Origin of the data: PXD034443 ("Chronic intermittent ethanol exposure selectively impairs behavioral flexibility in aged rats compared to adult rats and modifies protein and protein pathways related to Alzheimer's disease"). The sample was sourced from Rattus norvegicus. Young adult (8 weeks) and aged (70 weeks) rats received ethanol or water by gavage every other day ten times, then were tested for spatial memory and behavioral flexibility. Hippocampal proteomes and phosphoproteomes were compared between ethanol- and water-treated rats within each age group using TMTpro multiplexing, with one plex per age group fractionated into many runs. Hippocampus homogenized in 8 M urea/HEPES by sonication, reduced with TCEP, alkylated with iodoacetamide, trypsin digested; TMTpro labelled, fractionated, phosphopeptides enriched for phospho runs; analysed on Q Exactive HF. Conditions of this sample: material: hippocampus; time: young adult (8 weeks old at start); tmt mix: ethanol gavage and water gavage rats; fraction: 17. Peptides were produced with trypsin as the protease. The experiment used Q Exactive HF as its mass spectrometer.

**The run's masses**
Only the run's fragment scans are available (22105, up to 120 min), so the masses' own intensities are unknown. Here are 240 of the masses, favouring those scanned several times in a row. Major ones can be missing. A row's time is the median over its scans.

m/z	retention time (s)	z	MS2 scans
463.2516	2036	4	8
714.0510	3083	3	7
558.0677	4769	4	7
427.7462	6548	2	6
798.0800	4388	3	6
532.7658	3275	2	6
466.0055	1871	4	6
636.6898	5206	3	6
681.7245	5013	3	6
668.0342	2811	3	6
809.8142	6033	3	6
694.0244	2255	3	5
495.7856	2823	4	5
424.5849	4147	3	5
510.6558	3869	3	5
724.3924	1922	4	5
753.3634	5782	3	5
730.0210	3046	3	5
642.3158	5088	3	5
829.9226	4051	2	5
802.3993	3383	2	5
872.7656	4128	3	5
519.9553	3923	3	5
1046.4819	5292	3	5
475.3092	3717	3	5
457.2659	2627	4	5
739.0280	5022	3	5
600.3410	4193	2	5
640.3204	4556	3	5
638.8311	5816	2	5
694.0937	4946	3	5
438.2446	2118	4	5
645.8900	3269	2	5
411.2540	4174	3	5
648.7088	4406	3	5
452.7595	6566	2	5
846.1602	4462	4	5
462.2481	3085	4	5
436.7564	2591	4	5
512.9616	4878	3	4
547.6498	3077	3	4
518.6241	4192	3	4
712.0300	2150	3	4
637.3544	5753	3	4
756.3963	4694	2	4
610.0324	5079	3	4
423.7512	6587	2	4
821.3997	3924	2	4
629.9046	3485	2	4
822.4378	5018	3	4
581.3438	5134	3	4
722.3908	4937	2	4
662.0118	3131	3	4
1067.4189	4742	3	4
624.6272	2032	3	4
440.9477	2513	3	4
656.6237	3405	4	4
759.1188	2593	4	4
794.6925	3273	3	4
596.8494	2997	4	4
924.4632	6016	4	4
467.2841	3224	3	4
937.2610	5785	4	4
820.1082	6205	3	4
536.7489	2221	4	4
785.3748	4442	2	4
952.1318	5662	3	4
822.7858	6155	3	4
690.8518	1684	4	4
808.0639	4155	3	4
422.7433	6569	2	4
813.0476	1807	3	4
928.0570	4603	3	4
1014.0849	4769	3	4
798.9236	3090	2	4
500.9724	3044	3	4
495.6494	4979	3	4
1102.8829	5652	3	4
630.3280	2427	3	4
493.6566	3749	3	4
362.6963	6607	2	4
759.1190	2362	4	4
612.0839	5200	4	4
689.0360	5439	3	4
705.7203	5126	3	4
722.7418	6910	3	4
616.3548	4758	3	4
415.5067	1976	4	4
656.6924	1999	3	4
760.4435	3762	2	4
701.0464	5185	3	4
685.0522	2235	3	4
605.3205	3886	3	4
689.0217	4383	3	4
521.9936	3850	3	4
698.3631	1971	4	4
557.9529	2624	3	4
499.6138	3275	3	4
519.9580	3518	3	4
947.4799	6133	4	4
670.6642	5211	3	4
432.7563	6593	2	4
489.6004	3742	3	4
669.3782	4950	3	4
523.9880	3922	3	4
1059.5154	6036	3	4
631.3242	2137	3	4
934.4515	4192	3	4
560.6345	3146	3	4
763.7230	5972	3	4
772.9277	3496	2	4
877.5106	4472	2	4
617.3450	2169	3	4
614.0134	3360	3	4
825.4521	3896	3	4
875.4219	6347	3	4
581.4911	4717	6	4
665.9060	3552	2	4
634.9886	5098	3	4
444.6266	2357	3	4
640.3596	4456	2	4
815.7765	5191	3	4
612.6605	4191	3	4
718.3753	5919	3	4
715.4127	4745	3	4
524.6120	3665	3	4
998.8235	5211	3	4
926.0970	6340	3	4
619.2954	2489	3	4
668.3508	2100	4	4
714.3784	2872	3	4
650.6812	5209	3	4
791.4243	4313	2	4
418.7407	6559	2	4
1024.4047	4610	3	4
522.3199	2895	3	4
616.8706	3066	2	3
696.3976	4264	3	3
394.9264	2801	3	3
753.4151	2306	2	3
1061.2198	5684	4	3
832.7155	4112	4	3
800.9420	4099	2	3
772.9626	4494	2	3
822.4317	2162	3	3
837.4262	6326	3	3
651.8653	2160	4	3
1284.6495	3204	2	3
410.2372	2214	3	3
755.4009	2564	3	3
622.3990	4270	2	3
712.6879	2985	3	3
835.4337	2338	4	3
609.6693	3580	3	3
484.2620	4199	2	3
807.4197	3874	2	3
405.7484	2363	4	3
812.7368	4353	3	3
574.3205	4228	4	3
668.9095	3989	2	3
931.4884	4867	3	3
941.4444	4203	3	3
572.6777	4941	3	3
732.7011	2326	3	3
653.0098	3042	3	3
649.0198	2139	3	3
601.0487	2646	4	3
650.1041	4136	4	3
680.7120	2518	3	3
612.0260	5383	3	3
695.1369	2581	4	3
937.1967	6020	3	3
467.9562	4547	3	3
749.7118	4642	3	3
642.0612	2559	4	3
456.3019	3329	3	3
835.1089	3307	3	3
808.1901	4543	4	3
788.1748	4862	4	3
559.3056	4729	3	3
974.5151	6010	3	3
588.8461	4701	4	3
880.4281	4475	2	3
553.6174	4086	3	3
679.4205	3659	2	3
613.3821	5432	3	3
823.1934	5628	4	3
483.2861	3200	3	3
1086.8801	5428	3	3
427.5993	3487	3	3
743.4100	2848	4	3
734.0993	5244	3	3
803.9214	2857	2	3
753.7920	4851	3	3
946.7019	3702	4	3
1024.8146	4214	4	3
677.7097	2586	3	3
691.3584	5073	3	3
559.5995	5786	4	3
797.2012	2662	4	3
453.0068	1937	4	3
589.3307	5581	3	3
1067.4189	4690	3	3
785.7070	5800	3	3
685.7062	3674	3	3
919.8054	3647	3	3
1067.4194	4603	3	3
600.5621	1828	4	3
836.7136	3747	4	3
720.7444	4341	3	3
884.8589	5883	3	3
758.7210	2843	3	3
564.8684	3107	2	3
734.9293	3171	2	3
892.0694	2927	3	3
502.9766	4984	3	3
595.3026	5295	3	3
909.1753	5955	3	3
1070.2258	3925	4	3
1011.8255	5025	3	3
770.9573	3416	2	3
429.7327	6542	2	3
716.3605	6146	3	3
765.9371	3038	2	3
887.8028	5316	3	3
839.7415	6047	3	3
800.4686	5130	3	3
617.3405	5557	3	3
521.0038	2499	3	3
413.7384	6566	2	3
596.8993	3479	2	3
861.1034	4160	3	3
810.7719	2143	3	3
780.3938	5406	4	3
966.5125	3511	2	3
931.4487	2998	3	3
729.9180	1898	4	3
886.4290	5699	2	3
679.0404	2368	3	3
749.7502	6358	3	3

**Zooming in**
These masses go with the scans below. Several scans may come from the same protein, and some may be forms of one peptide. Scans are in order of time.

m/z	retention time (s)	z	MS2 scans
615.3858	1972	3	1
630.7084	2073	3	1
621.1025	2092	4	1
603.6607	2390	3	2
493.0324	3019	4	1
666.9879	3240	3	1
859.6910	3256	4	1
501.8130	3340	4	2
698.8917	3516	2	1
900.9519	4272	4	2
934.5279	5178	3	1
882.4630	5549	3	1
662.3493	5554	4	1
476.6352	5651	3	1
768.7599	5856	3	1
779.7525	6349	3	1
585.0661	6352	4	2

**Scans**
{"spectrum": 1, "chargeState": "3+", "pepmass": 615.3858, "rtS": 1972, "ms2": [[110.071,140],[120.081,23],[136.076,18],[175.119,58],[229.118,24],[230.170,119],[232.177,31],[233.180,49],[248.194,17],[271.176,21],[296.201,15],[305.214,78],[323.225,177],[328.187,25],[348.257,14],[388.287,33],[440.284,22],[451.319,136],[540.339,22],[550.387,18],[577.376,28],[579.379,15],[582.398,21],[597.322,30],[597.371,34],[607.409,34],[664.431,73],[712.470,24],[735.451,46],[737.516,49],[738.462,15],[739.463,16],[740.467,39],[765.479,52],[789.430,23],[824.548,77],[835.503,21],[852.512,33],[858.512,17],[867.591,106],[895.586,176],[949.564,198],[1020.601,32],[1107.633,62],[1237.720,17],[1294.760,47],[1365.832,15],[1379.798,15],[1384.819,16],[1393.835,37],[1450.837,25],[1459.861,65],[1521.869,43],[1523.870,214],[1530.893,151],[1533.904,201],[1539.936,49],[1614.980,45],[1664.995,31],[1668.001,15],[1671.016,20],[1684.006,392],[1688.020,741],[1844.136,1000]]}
Peaks accounted for:
prec	1844.136
y7	949.564
b3	895.586
y1	451.319
a3	867.591
whole tag	305.214
b2	824.548
y4	664.431
y9	1107.633
y5	765.479
b1	737.516
b8	1294.760
b9	1393.835
y3	607.409
y6	852.512
y8	1020.601
b5²⁺	540.339
y2	550.387
a9	1365.832
Candidates:
* [TMTpro]-K[TMTpro]SAPSTGGVK[TMTpro] (firm, 99%)

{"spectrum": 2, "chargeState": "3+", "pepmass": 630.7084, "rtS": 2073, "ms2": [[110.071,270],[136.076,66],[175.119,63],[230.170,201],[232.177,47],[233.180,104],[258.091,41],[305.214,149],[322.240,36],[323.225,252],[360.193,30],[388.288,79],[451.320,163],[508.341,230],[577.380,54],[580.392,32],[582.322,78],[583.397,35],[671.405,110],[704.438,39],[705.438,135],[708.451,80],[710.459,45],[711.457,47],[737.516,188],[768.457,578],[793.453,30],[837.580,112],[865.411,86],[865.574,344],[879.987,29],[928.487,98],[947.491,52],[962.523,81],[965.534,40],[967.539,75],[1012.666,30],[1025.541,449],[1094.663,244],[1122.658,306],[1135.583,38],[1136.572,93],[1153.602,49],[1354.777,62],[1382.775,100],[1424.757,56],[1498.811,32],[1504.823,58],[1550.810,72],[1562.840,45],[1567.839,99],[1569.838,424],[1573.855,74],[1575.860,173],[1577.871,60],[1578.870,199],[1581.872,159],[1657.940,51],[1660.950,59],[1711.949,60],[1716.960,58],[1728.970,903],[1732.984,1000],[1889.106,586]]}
Peaks accounted for:
y4	768.457
y6	1025.541
b2	865.574
b4	1122.658
a4	1094.663
y2	508.341
b1	737.516
y1	451.320
whole tag	305.214
a2	837.580
y3	671.405
b6	1382.775
y5	928.487
y7-NH3	1136.572
imm Y	136.076
a6	1354.777
y7	1153.602
Candidates:
* [TMTpro]-K[TMTpro]QPC[Carbamidomethyl]PYGK[TMTpro] (firm, 99%)

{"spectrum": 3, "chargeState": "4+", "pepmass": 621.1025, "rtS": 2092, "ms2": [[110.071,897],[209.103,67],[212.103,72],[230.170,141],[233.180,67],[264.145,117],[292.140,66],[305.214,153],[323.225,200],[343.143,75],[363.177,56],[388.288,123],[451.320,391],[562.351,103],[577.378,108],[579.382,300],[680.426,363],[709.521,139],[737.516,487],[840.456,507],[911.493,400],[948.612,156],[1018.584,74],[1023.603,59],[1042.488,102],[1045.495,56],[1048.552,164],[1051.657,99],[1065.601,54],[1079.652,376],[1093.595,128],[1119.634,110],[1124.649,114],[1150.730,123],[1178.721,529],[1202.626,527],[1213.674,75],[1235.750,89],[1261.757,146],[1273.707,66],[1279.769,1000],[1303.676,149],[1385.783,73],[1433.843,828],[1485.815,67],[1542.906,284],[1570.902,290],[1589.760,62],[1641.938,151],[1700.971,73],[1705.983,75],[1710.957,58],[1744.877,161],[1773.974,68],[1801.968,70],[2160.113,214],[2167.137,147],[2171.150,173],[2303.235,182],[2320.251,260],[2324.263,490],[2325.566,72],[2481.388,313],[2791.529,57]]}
Peaks accounted for: -
Candidates: no confident match

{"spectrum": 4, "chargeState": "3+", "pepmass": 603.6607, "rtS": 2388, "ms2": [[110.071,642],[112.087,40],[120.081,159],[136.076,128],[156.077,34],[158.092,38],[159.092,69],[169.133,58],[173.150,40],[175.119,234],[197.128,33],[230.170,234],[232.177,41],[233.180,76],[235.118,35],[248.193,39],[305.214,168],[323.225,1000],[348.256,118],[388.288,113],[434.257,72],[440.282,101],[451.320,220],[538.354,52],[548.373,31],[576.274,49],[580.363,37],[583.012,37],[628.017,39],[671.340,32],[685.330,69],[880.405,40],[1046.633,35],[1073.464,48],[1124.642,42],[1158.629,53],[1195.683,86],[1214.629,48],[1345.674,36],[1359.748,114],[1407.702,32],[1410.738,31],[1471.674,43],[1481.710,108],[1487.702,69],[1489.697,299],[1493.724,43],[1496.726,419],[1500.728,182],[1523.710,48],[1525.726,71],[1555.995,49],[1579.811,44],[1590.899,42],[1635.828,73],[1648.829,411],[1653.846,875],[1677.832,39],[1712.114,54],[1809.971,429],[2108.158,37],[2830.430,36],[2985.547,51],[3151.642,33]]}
Peaks accounted for:
y1	175.119
whole tag	305.214
imm F	120.081
imm Y	136.076
b5	1195.683
y5	685.330
b4	1124.642
imm R-NH3	112.087
y1-NH3	158.092
Candidates:
* [TMTpro]-K[TMTpro]EEEAYFER (good, 90%)

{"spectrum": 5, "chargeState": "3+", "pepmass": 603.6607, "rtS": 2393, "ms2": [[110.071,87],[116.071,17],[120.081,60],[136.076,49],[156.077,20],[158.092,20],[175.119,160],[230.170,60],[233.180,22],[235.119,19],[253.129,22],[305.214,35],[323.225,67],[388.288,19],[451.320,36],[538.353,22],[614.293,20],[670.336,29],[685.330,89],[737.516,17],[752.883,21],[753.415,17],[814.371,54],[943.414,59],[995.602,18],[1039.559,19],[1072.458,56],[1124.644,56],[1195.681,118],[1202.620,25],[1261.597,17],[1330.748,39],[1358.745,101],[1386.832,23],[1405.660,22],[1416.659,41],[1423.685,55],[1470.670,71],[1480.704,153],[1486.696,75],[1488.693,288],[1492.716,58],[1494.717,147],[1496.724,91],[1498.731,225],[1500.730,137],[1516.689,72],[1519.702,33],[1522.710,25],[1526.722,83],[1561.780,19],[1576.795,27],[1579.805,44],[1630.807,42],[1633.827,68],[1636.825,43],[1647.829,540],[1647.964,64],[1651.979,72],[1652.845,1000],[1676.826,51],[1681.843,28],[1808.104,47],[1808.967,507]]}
Same precursor as scan 4 and at about the same time. The peaks in common include scan 4's b4, b5, y1 and y5.
Peaks accounted for:
prec	1808.967
y1	175.119
b5	1195.681
b6	1358.745
y5	685.330
imm F	120.081
y7	943.414
y8	1072.458
b4	1124.644
y6	814.371
imm Y	136.076
a6	1330.748
whole tag	305.214
y4	614.293
y1-NH3	158.092
b3	995.602
b1	737.516
b7²⁺	753.415
Candidates:
* [TMTpro]-K[TMTpro]EEEAYFER (firm, 99%)

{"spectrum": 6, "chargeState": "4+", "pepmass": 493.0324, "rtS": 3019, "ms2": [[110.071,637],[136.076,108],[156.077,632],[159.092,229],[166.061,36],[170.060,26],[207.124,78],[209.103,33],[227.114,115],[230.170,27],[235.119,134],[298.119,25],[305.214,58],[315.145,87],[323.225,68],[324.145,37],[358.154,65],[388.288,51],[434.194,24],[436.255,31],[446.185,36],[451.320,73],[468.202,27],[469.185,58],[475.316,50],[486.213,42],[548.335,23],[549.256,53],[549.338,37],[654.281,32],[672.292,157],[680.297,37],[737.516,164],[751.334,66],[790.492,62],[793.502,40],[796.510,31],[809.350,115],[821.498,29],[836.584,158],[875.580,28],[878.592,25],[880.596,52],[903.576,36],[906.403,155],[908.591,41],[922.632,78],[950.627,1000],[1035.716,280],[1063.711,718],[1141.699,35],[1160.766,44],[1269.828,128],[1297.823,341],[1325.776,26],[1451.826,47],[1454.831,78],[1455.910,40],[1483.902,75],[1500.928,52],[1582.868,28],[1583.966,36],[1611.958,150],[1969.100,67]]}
Peaks accounted for:
b3	950.627
b4	1063.711
imm H	110.071
y1	156.077
b6	1297.823
a4	1035.716
imm W	159.092
b1	737.516
b2	836.584
y5	672.292
y7	906.403
b8	1611.958
internal PH	235.119
a6	1269.828
y6	809.350
y2	227.114
internal WQ	315.145
a3	922.632
internal PH-CO	207.124
b7	1483.902
prec	1969.100
internal PHWQMA	751.334
y3	358.154
whole tag	305.214
y4-NH3	469.185
internal PHWQ	549.256
b5	1160.766
y4	486.213
a7	1455.910
internal HW	324.145
internal PHWQM	680.297
a8	1583.966
internal WQM	446.185
y2-H2O	209.103
y4-H2O	468.202
Candidates:
* [TMTpro]-K[TMTpro]VNIPHWQMAH (firm, 99%)

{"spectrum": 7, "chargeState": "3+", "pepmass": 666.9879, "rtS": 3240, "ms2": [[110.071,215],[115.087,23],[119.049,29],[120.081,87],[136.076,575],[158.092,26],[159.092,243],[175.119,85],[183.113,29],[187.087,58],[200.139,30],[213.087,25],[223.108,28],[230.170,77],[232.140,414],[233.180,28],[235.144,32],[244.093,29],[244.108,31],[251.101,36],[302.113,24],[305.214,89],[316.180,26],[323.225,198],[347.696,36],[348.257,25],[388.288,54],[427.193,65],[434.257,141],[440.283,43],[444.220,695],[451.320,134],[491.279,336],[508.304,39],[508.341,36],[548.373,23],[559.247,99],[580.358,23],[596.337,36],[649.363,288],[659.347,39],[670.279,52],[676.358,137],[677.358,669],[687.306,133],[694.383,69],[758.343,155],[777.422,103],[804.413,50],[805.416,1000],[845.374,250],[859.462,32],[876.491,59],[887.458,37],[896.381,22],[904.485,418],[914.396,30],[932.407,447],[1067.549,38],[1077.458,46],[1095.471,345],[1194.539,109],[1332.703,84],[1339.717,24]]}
Peaks accounted for:
b4	805.416
y4	444.220
b3	677.358
imm Y	136.076
y9	932.407
b5	904.485
y2	232.140
y10	1095.471
b2	491.279
a3	649.363
y8	845.374
imm W	159.092
y7	758.343
b1	434.257
y6	687.306
y11	1194.539
a4	777.422
y5	559.247
whole tag	305.214
y1	175.119
y4-NH3	427.193
a5	876.491
y6-NH3	670.279
y10-H2O	1077.458
b3-H2O	659.347
b6	1067.549
b5-NH3	887.458
internal YS	251.101
internal GW	244.108
y9-H2O	914.396
internal QD	244.093
internal YS-CO	223.108
y1-NH3	158.092
internal DP	213.087
Candidates:
* [TMTpro]-EGWQVYSSAQDPDGR (firm, 99%)

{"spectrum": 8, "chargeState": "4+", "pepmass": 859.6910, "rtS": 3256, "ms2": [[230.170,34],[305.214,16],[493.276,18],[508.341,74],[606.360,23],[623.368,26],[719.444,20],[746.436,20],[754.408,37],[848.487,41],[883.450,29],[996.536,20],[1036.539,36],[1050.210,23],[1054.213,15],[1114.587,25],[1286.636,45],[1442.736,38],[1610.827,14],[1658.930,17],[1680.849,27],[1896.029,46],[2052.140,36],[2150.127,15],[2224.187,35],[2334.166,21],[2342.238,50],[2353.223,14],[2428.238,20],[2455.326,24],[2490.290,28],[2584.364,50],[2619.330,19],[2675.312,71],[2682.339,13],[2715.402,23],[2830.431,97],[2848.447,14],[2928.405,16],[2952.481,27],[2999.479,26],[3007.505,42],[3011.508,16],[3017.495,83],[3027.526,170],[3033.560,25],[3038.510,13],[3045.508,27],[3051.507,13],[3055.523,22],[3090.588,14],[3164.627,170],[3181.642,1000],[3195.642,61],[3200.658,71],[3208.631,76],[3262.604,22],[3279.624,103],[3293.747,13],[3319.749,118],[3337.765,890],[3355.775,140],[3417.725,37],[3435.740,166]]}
Peaks accounted for:
prec	3435.740
y2	508.341
b16-H3PO4	2342.238
b18-H3PO4	2584.364
y12-H3PO4	1896.029
b9	1286.636
b5	848.487
b10	1442.736
y4	754.408
y13-H3PO4	2052.140
y15-H3PO4	2224.187
y5	883.450
y17-H3PO4	2490.290
y3	623.368
b7	1114.587
b17-H3PO4	2455.326
b19-H3PO4	2715.402
b3	606.360
y6	996.536
b4	719.444
y18-H3PO4	2619.330
b2	493.276
y9	1658.930
b20	2928.405
whole tag	305.214
y13	2150.127
b12	1610.827
y16-H3PO4	2353.223
b18	2682.339
Candidates:
* [TMTpro]-GMIIEHEGDRPAS[Phospho]K[TMTpro]TEIEMDGK[TMTpro] (good, 90%)
* [TMTpro]-GMIIEHEGDRPASK[TMTpro]T[Phospho]EIEMDGK[TMTpro] (speculative, 10%)

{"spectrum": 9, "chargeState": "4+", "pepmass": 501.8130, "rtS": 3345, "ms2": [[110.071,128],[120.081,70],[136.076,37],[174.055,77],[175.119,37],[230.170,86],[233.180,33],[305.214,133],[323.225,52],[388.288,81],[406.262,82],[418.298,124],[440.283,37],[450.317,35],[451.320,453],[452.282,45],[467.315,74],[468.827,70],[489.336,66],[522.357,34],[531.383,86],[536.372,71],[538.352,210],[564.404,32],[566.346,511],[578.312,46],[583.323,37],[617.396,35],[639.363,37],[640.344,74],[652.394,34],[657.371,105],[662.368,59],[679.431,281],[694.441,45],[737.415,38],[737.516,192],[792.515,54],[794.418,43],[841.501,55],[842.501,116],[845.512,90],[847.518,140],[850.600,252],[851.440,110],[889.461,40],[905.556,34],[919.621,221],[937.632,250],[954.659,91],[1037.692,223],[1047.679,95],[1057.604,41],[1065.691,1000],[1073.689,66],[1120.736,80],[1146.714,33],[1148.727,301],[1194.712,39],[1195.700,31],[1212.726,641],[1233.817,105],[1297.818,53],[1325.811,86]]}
Peaks accounted for:
b4	1065.691
b5	1212.726
y2	566.346
y1	451.320
b5-CH4SO	1148.727
y3	679.431
b2	850.600
b3	937.632
a4	1037.692
b3-H2O	919.621
b1	737.516
whole tag	305.214
b4-H2O	1047.679
b6	1325.811
y4	792.515
a6	1297.818
b5-H2O	1194.712
b5-NH3	1195.700
Candidates:
* [TMTpro]-K[TMTpro]LSQM[Oxidation]ILDK[TMTpro] (firm, 99%)

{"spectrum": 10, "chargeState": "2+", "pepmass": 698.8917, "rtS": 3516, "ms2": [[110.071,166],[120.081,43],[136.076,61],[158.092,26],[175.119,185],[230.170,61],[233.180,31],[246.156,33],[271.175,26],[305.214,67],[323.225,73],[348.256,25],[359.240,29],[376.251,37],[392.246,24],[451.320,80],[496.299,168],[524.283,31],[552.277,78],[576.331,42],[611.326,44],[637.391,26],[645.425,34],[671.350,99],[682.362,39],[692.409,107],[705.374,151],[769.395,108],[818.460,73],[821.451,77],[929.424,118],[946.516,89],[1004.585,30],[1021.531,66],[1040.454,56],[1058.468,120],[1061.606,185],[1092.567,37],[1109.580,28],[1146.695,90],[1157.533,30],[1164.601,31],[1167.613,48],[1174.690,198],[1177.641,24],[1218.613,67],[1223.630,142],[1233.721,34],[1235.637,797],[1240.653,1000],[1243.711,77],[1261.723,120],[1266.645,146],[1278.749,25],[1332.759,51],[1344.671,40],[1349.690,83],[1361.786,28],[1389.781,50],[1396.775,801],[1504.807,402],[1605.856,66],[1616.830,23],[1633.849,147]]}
Peaks accounted for:
prec	1396.775
y1	175.119
b4	705.374
y5	692.409
b6	946.516
y6	821.451
b5	818.460
whole tag	305.214
y8	1021.531
imm Y	136.076
b3	576.331
b1	376.251
b7	1109.580
y1-NH3	158.092
y2-NH3	271.175
a1	348.256
Candidates:
* [TMTpro]-AAEELQYLR (good, 90%)

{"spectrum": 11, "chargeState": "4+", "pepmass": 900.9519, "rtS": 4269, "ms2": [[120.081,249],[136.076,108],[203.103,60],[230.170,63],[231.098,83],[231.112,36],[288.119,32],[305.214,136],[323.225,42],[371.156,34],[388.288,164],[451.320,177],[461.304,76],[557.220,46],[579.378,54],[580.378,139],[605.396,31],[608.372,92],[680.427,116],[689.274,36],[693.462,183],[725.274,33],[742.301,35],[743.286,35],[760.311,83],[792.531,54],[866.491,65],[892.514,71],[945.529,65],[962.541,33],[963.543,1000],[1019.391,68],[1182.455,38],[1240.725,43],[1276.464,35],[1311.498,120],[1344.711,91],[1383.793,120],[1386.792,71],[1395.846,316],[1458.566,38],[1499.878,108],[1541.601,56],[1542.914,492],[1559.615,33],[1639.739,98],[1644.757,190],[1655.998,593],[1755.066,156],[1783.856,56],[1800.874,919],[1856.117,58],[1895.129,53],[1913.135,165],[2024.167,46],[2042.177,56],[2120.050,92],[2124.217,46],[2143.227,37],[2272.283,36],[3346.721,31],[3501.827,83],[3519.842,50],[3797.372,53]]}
Peaks accounted for:
y6	963.543
y9	1655.998
y8	1542.914
y7	1395.846
imm F	120.081
internal IFK[TMTpro]	693.462
y1	451.320
y12	1913.135
y10	1755.066
internal FK[TMTpro]	580.378
whole tag	305.214
b13	1311.498
y3	680.427
imm Y	136.076
b2	231.098
b8	760.311
b11	1019.391
y6-H2O	945.529
y5	866.491
a2	203.103
y11	1856.117
y13	2042.177
b15-H2O	1541.601
y2	579.378
internal VIFK[TMTpro]	792.531
y12-H2O	1895.129
b6-H2O	557.220
y13-H2O	2024.167
b12	1182.455
b14	1458.566
y14	2143.227
b7	689.274
y15-H2O	2272.283
b8-NH3	743.286
b8-H2O	742.301
b15	1559.615
internal TEG	288.119
Candidates:
* TEDGTANAGSDYEFTEGTVIFK[TMTpro]PGETQK[TMTpro] (firm, 99%)

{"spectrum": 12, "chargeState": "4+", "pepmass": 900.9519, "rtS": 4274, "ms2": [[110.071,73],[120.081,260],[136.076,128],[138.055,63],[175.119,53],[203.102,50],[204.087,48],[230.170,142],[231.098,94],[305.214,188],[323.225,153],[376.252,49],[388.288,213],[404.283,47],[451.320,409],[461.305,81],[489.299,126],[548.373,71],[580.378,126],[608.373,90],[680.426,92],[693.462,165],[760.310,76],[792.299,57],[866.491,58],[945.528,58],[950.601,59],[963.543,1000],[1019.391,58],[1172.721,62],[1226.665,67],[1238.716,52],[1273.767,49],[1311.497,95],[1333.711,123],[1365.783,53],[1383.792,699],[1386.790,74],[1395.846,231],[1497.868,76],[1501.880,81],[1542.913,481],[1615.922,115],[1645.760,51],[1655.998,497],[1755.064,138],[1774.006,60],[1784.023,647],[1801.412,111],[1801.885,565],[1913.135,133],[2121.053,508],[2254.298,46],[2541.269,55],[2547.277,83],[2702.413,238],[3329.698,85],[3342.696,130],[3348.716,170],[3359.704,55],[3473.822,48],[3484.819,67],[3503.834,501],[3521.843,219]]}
Same precursor as scan 11 and at about the same time. Shared peaks include scan 11's y3, y5, y6, y7, y8, y9, y10 and y12.
Peaks accounted for:
y6	963.543
y9	1655.998
y8	1542.913
y1	451.320
imm F	120.081
y7	1395.846
whole tag	305.214
internal IFK[TMTpro]	693.462
y10	1755.064
y12	1913.135
imm Y	136.076
b13	1311.497
b2	231.098
y3	680.426
b8	760.310
y5	866.491
y6-H2O	945.528
b11	1019.391
a2	203.102
Candidates:
* TEDGTANAGSDYEFTEGTVIFK[TMTpro]PGETQK[TMTpro] (good, 90%)

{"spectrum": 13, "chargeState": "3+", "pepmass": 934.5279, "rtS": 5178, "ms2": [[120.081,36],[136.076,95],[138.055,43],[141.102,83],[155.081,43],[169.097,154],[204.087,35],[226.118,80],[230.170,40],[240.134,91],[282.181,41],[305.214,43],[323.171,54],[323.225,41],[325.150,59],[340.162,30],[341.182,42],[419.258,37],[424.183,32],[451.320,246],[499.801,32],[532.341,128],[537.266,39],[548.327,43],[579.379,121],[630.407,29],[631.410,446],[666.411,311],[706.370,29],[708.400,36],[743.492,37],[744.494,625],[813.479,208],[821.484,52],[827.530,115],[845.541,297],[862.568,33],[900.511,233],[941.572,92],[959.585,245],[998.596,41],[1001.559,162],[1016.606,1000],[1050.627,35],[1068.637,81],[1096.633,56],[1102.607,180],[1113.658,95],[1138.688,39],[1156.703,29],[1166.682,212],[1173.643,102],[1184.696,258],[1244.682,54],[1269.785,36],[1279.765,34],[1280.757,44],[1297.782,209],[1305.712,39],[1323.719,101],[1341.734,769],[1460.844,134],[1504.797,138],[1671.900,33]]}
Peaks accounted for:
b7	1016.606
y10	1341.734
b4	744.494
b3	631.410
y3	666.411
b5	845.541
b9	1184.696
y1	451.320
b6	959.585
y5	900.511
b9-H2O	1166.682
b10	1297.782
y4	813.479
y7	1102.607
y6	1001.559
internal PA	169.097
y11	1504.797
b11	1460.844
b2	532.341
y2	579.379
b5-H2O	827.530
y8	1173.643
y10-H2O	1323.719
b8	1113.658
imm Y	136.076
b6-H2O	941.572
internal PAA	240.134
internal PA-CO	141.102
internal GPA	226.118
b8-NH3	1096.633
y9	1244.682
b10-NH3	1280.757
whole tag	305.214
internal GP	155.081
internal PAAT	341.182
internal PAL	282.181
b7-H2O	998.596
b1	419.258
imm F	120.081
a10	1269.785
b10-H2O	1279.765
y13-NH3	1671.900
internal NGPA	340.162
a9	1156.703
Candidates:
* [TMTpro]-NLVLTNGPALYPAATTSFSQK[TMTpro] (firm, 99%)

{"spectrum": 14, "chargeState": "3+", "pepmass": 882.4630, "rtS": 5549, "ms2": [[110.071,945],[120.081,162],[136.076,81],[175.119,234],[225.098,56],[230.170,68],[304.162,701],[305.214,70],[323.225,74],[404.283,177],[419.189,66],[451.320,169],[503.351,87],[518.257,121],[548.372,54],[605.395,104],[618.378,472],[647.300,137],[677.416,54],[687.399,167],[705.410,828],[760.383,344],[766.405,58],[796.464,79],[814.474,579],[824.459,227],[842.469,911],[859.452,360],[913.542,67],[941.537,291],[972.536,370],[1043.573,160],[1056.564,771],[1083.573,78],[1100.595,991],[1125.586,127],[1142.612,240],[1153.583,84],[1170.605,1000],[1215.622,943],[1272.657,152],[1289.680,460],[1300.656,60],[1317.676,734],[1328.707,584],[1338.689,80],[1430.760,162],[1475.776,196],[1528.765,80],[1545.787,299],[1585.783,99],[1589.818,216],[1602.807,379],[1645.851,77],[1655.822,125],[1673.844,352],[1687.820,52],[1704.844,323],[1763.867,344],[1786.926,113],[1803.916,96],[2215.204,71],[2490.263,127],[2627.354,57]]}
Peaks accounted for:
b8	1170.605
y10	1100.595
imm H	110.071
y11	1215.622
b5	842.469
b4	705.410
b7	1056.564
b9	1317.676
y2	304.162
y12	1328.707
a5	814.474
b3	618.378
a9	1289.680
b12	1602.807
y8	972.536
y7	859.452
b13	1673.844
y6	760.383
y15	1704.844
b11	1545.787
b6	941.537
a8	1142.612
y1	175.119
b5-H2O	824.459
y14	1589.818
y13	1475.776
b1	404.283
b4-H2O	687.399
imm F	120.081
b10	1430.760
y9	1043.573
y5	647.300
b13-H2O	1655.822
y4	518.257
b14	1786.926
b12-NH3	1585.783
y16	1803.916
b2	503.351
b8-NH3	1153.583
b11-NH3	1528.765
y10-NH3	1083.573
a13	1645.851
whole tag	305.214
a6	913.542
y3	419.189
b9-NH3	1300.656
internal SH	225.098
a4	677.416
y15-NH3	1687.820
Candidates:
* [TMTpro]-VVN[Deamidated]SHVDNFLDGALVLEVDER (firm, 99%)

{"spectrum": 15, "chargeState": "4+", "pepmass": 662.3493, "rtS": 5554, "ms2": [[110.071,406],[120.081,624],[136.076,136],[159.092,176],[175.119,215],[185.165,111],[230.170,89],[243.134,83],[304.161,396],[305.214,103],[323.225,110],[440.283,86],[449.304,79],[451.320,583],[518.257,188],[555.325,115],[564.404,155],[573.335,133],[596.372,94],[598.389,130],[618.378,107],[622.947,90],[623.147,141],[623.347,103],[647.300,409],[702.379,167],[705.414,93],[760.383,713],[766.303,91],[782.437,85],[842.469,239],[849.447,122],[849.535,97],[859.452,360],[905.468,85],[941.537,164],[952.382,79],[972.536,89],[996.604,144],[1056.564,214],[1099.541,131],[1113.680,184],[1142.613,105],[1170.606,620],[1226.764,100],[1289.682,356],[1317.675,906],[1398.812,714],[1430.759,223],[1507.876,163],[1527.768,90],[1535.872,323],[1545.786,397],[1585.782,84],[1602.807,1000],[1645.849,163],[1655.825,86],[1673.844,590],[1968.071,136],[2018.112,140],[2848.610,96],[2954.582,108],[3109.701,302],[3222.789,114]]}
Peaks accounted for:
b12	1602.807
b9	1317.675
y6	760.383
imm F	120.081
b8	1170.606
b13	1673.844
y5	647.300
imm H	110.071
b11	1545.786
y2	304.161
y7	859.452
a9	1289.682
b5	842.469
b10	1430.759
y1	175.119
b7	1056.564
y4	518.257
b6	941.537
a13	1645.849
b3	618.378
a8	1142.613
whole tag	305.214
b4	705.414
b11-H2O	1527.768
y8	972.536
b13-H2O	1655.825
b12-NH3	1585.782
internal LE	243.134
Candidates:
* [TMTpro]-VVN[Deamidated]SHVDNFLDGALVLEVDER isolated at M+1 (good, 90%)

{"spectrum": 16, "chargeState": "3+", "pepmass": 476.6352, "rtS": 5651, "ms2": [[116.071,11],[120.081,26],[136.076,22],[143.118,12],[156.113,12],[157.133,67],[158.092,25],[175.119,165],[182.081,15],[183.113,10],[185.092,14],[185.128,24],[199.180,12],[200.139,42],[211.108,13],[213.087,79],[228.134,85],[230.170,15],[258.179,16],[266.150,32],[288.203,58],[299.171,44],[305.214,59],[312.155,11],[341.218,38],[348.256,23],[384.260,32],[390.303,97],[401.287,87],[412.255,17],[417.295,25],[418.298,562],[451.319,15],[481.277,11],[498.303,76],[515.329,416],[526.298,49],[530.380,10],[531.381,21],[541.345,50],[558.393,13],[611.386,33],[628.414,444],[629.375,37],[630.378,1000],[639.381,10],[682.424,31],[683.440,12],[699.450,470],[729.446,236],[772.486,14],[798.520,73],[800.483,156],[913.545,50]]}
Peaks accounted for:
b3	630.378
b1	418.298
y6	699.450
y5	628.414
y4	515.329
b4	729.446
y1	175.119
b5	800.483
a1	390.303
y3	401.287
internal LN	228.134
internal PD	213.087
y4-NH3	498.303
y7	798.520
internal AL-CO	157.133
whole tag	305.214
y2	288.203
y8	913.545
internal ALN	299.171
internal LN-CO	200.139
internal LNL	341.218
y5-NH3	611.386
y3-NH3	384.260
y6-NH3	682.424
y1-NH3	158.092
internal AL	185.128
internal ALNL	412.255
a5	772.486
internal PD-CO	185.092
internal PDV	312.155
Candidates:
* [TMTpro]-LPDVALNLLR (firm, 99%)

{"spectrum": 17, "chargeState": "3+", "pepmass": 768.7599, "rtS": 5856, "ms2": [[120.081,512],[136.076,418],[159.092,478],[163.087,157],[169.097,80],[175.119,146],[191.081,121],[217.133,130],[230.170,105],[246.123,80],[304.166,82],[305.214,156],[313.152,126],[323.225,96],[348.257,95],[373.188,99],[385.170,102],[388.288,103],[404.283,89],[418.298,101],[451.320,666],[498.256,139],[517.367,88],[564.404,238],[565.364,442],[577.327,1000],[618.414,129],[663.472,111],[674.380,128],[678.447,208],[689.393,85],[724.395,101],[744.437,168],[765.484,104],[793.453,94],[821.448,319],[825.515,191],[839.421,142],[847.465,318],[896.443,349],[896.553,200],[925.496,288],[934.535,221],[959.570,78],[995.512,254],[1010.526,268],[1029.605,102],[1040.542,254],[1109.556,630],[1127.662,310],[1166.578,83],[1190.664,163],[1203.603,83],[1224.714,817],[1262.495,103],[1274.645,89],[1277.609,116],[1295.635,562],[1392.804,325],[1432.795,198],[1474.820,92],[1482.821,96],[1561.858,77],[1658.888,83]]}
Peaks accounted for:
y1	451.320
b7	1109.556
b8	1295.635
imm F	120.081
imm W	159.092
y2	565.364
imm Y	136.076
b5	896.443
b6	995.512
y3	678.447
y5	896.553
y4	825.515
whole tag	305.214
b4	839.421
b3	724.395
Candidates:
* [TMTpro]-YQQDGVNWLAFLNK[TMTpro] (firm, 99%)

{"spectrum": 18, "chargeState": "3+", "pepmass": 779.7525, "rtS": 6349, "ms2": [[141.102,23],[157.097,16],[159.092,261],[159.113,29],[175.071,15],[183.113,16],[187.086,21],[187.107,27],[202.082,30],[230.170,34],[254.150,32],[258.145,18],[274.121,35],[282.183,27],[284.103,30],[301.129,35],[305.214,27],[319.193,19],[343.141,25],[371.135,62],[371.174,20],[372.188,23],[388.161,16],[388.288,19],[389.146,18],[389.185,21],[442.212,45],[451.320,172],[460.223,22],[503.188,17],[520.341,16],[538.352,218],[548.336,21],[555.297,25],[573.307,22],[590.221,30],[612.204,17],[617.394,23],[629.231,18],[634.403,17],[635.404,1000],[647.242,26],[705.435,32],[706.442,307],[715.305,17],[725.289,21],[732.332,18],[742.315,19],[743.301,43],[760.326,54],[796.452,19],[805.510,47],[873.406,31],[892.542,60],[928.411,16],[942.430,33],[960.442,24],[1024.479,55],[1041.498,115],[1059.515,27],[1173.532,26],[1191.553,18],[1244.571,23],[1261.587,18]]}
Peaks accounted for:
y3	635.404
y4	706.442
imm W	159.092
y2	538.352
y1	451.320
b10-H2O	1041.498
b3-H2O	371.135
y6	892.542
b7	760.326
y5	805.510
b7-NH3	743.301
internal WN	301.129
internal SW	274.121
b9-H2O	942.430
b8	873.406
b5	590.221
internal NS	202.082
internal SV-CO	159.113
b10	1059.515
whole tag	305.214
internal SV	187.107
b6	647.242
b11-NH3	1173.532
b9	960.442
y3-H2O	617.394
b12-NH3	1244.571
internal NSGI	372.188
internal SVMA	389.185
b7-H2O	742.315
b3	389.146
b12	1261.587
a7	732.332
b6-H2O	629.231
internal SGI	258.145
b4	503.188
y2-H2O	520.341
internal SWN	388.161
a2	175.071
Candidates:
* DSWNSGIISVMAALSVAPSK[TMTpro] (firm, 99%)

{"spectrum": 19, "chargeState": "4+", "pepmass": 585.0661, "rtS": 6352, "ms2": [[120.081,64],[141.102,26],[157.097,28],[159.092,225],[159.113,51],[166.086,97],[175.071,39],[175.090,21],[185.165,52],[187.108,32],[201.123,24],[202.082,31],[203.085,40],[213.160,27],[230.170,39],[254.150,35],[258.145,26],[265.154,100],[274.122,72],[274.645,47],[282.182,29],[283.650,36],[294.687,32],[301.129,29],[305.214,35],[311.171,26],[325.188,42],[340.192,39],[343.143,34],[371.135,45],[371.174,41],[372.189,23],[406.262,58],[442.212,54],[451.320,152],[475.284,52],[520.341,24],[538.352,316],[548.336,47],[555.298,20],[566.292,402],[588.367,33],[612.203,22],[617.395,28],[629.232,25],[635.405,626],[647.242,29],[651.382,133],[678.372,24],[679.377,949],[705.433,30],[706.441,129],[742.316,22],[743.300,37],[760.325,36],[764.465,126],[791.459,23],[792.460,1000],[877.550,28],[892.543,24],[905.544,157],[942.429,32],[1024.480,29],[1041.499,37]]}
The same neutral mass as scan 18, at another charge and at about the same time. Shared peaks include scan 18's b6, b7, y1, y2, y3, y4 and y6.
Peaks accounted for:
y3	635.405
y2	538.352
imm W	159.092
y1	451.320
y4	706.441
internal MAA	274.122
b3-H2O	371.135
a2	175.071
b7-NH3	743.300
b10-H2O	1041.499
b7	760.325
whole tag	305.214
b9-H2O	942.429
b6	647.242
y3-H2O	617.395
internal SGI	258.145
b6-H2O	629.232
y2-H2O	520.341
y6	892.543
internal NSGI	372.189
b7-H2O	742.316
Candidates:
* DSWNSGIISVMAALSVAPSK[TMTpro] (good, 90%)

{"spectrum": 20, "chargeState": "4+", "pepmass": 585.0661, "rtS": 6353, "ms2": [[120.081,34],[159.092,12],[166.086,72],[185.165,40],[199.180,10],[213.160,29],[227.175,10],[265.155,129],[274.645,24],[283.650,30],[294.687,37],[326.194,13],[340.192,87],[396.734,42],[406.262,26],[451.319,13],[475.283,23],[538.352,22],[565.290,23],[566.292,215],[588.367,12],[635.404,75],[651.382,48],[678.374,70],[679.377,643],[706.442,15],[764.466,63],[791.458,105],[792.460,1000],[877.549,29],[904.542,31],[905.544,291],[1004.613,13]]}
Same precursor as scan 19 and at about the same time. The peaks in common include that scan's y1, y2, y3 and y4.
Peaks accounted for:
y3	635.404
y2	538.352
y4	706.442
y1	451.319
imm W	159.092
Candidates:
* DSWNSGIISVMAALSVAPSK[TMTpro] (tentative, 60%)
* something unlisted (tentative, 40%)

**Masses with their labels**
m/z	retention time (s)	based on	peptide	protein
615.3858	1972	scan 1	[TMTpro]-K[TMTpro]SAPSTGGVK[TMTpro]	H3-3b
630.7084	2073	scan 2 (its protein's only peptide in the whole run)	[TMTpro]-K[TMTpro]QPC[Carbamidomethyl]PYGK[TMTpro]	Zc3h12b (rests on one peptide)
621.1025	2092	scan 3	unlabelled	-
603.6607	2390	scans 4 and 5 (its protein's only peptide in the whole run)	[TMTpro]-K[TMTpro]EEEAYFER	Prpf18 (rests on one peptide)
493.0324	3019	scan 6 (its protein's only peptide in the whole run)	[TMTpro]-K[TMTpro]VNIPHWQMAH	Aifm3 (rests on one peptide)
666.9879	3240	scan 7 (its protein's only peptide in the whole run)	[TMTpro]-EGWQVYSSAQDPDGR	Olfm3 (rests on one peptide)
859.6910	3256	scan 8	[TMTpro]-GMIIEHEGDRPAS[Phospho]K[TMTpro]TEIEMDGK[TMTpro] (site uncertain)	Slc8a1
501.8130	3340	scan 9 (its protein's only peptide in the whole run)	[TMTpro]-K[TMTpro]LSQM[Oxidation]ILDK[TMTpro]	Psmd11 (rests on one peptide)
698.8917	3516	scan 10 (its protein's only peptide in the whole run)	[TMTpro]-AAEELQYLR	Snx13 (rests on one peptide)
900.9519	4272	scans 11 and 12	TEDGTANAGSDYEFTEGTVIFK[TMTpro]PGETQK[TMTpro]	Slc8a1
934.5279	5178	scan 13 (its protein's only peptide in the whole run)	[TMTpro]-NLVLTNGPALYPAATTSFSQK[TMTpro]	Fam163b (rests on one peptide)
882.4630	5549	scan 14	[TMTpro]-VVN[Deamidated]SHVDNFLDGALVLEVDER	Slc8a1
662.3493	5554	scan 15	[TMTpro]-VVN[Deamidated]SHVDNFLDGALVLEVDER isolated at M+1	Slc8a1
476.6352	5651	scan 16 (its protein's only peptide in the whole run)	[TMTpro]-LPDVALNLLR	Mybbp1a (rests on one peptide)
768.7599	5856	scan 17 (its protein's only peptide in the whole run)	[TMTpro]-YQQDGVNWLAFLNK[TMTpro]	Btaf1 (rests on one peptide)
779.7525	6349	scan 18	DSWNSGIISVMAALSVAPSK[TMTpro]	Micos13
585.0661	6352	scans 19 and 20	DSWNSGIISVMAALSVAPSK[TMTpro]	Micos13

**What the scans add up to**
- Scans 8, 11, 12, 14 and 15: 3 peptides of Sodium/calcium exchanger 1 (Slc8a1, Q01728). These scans cover residues 270-312 and 443-470 of its 971 residues.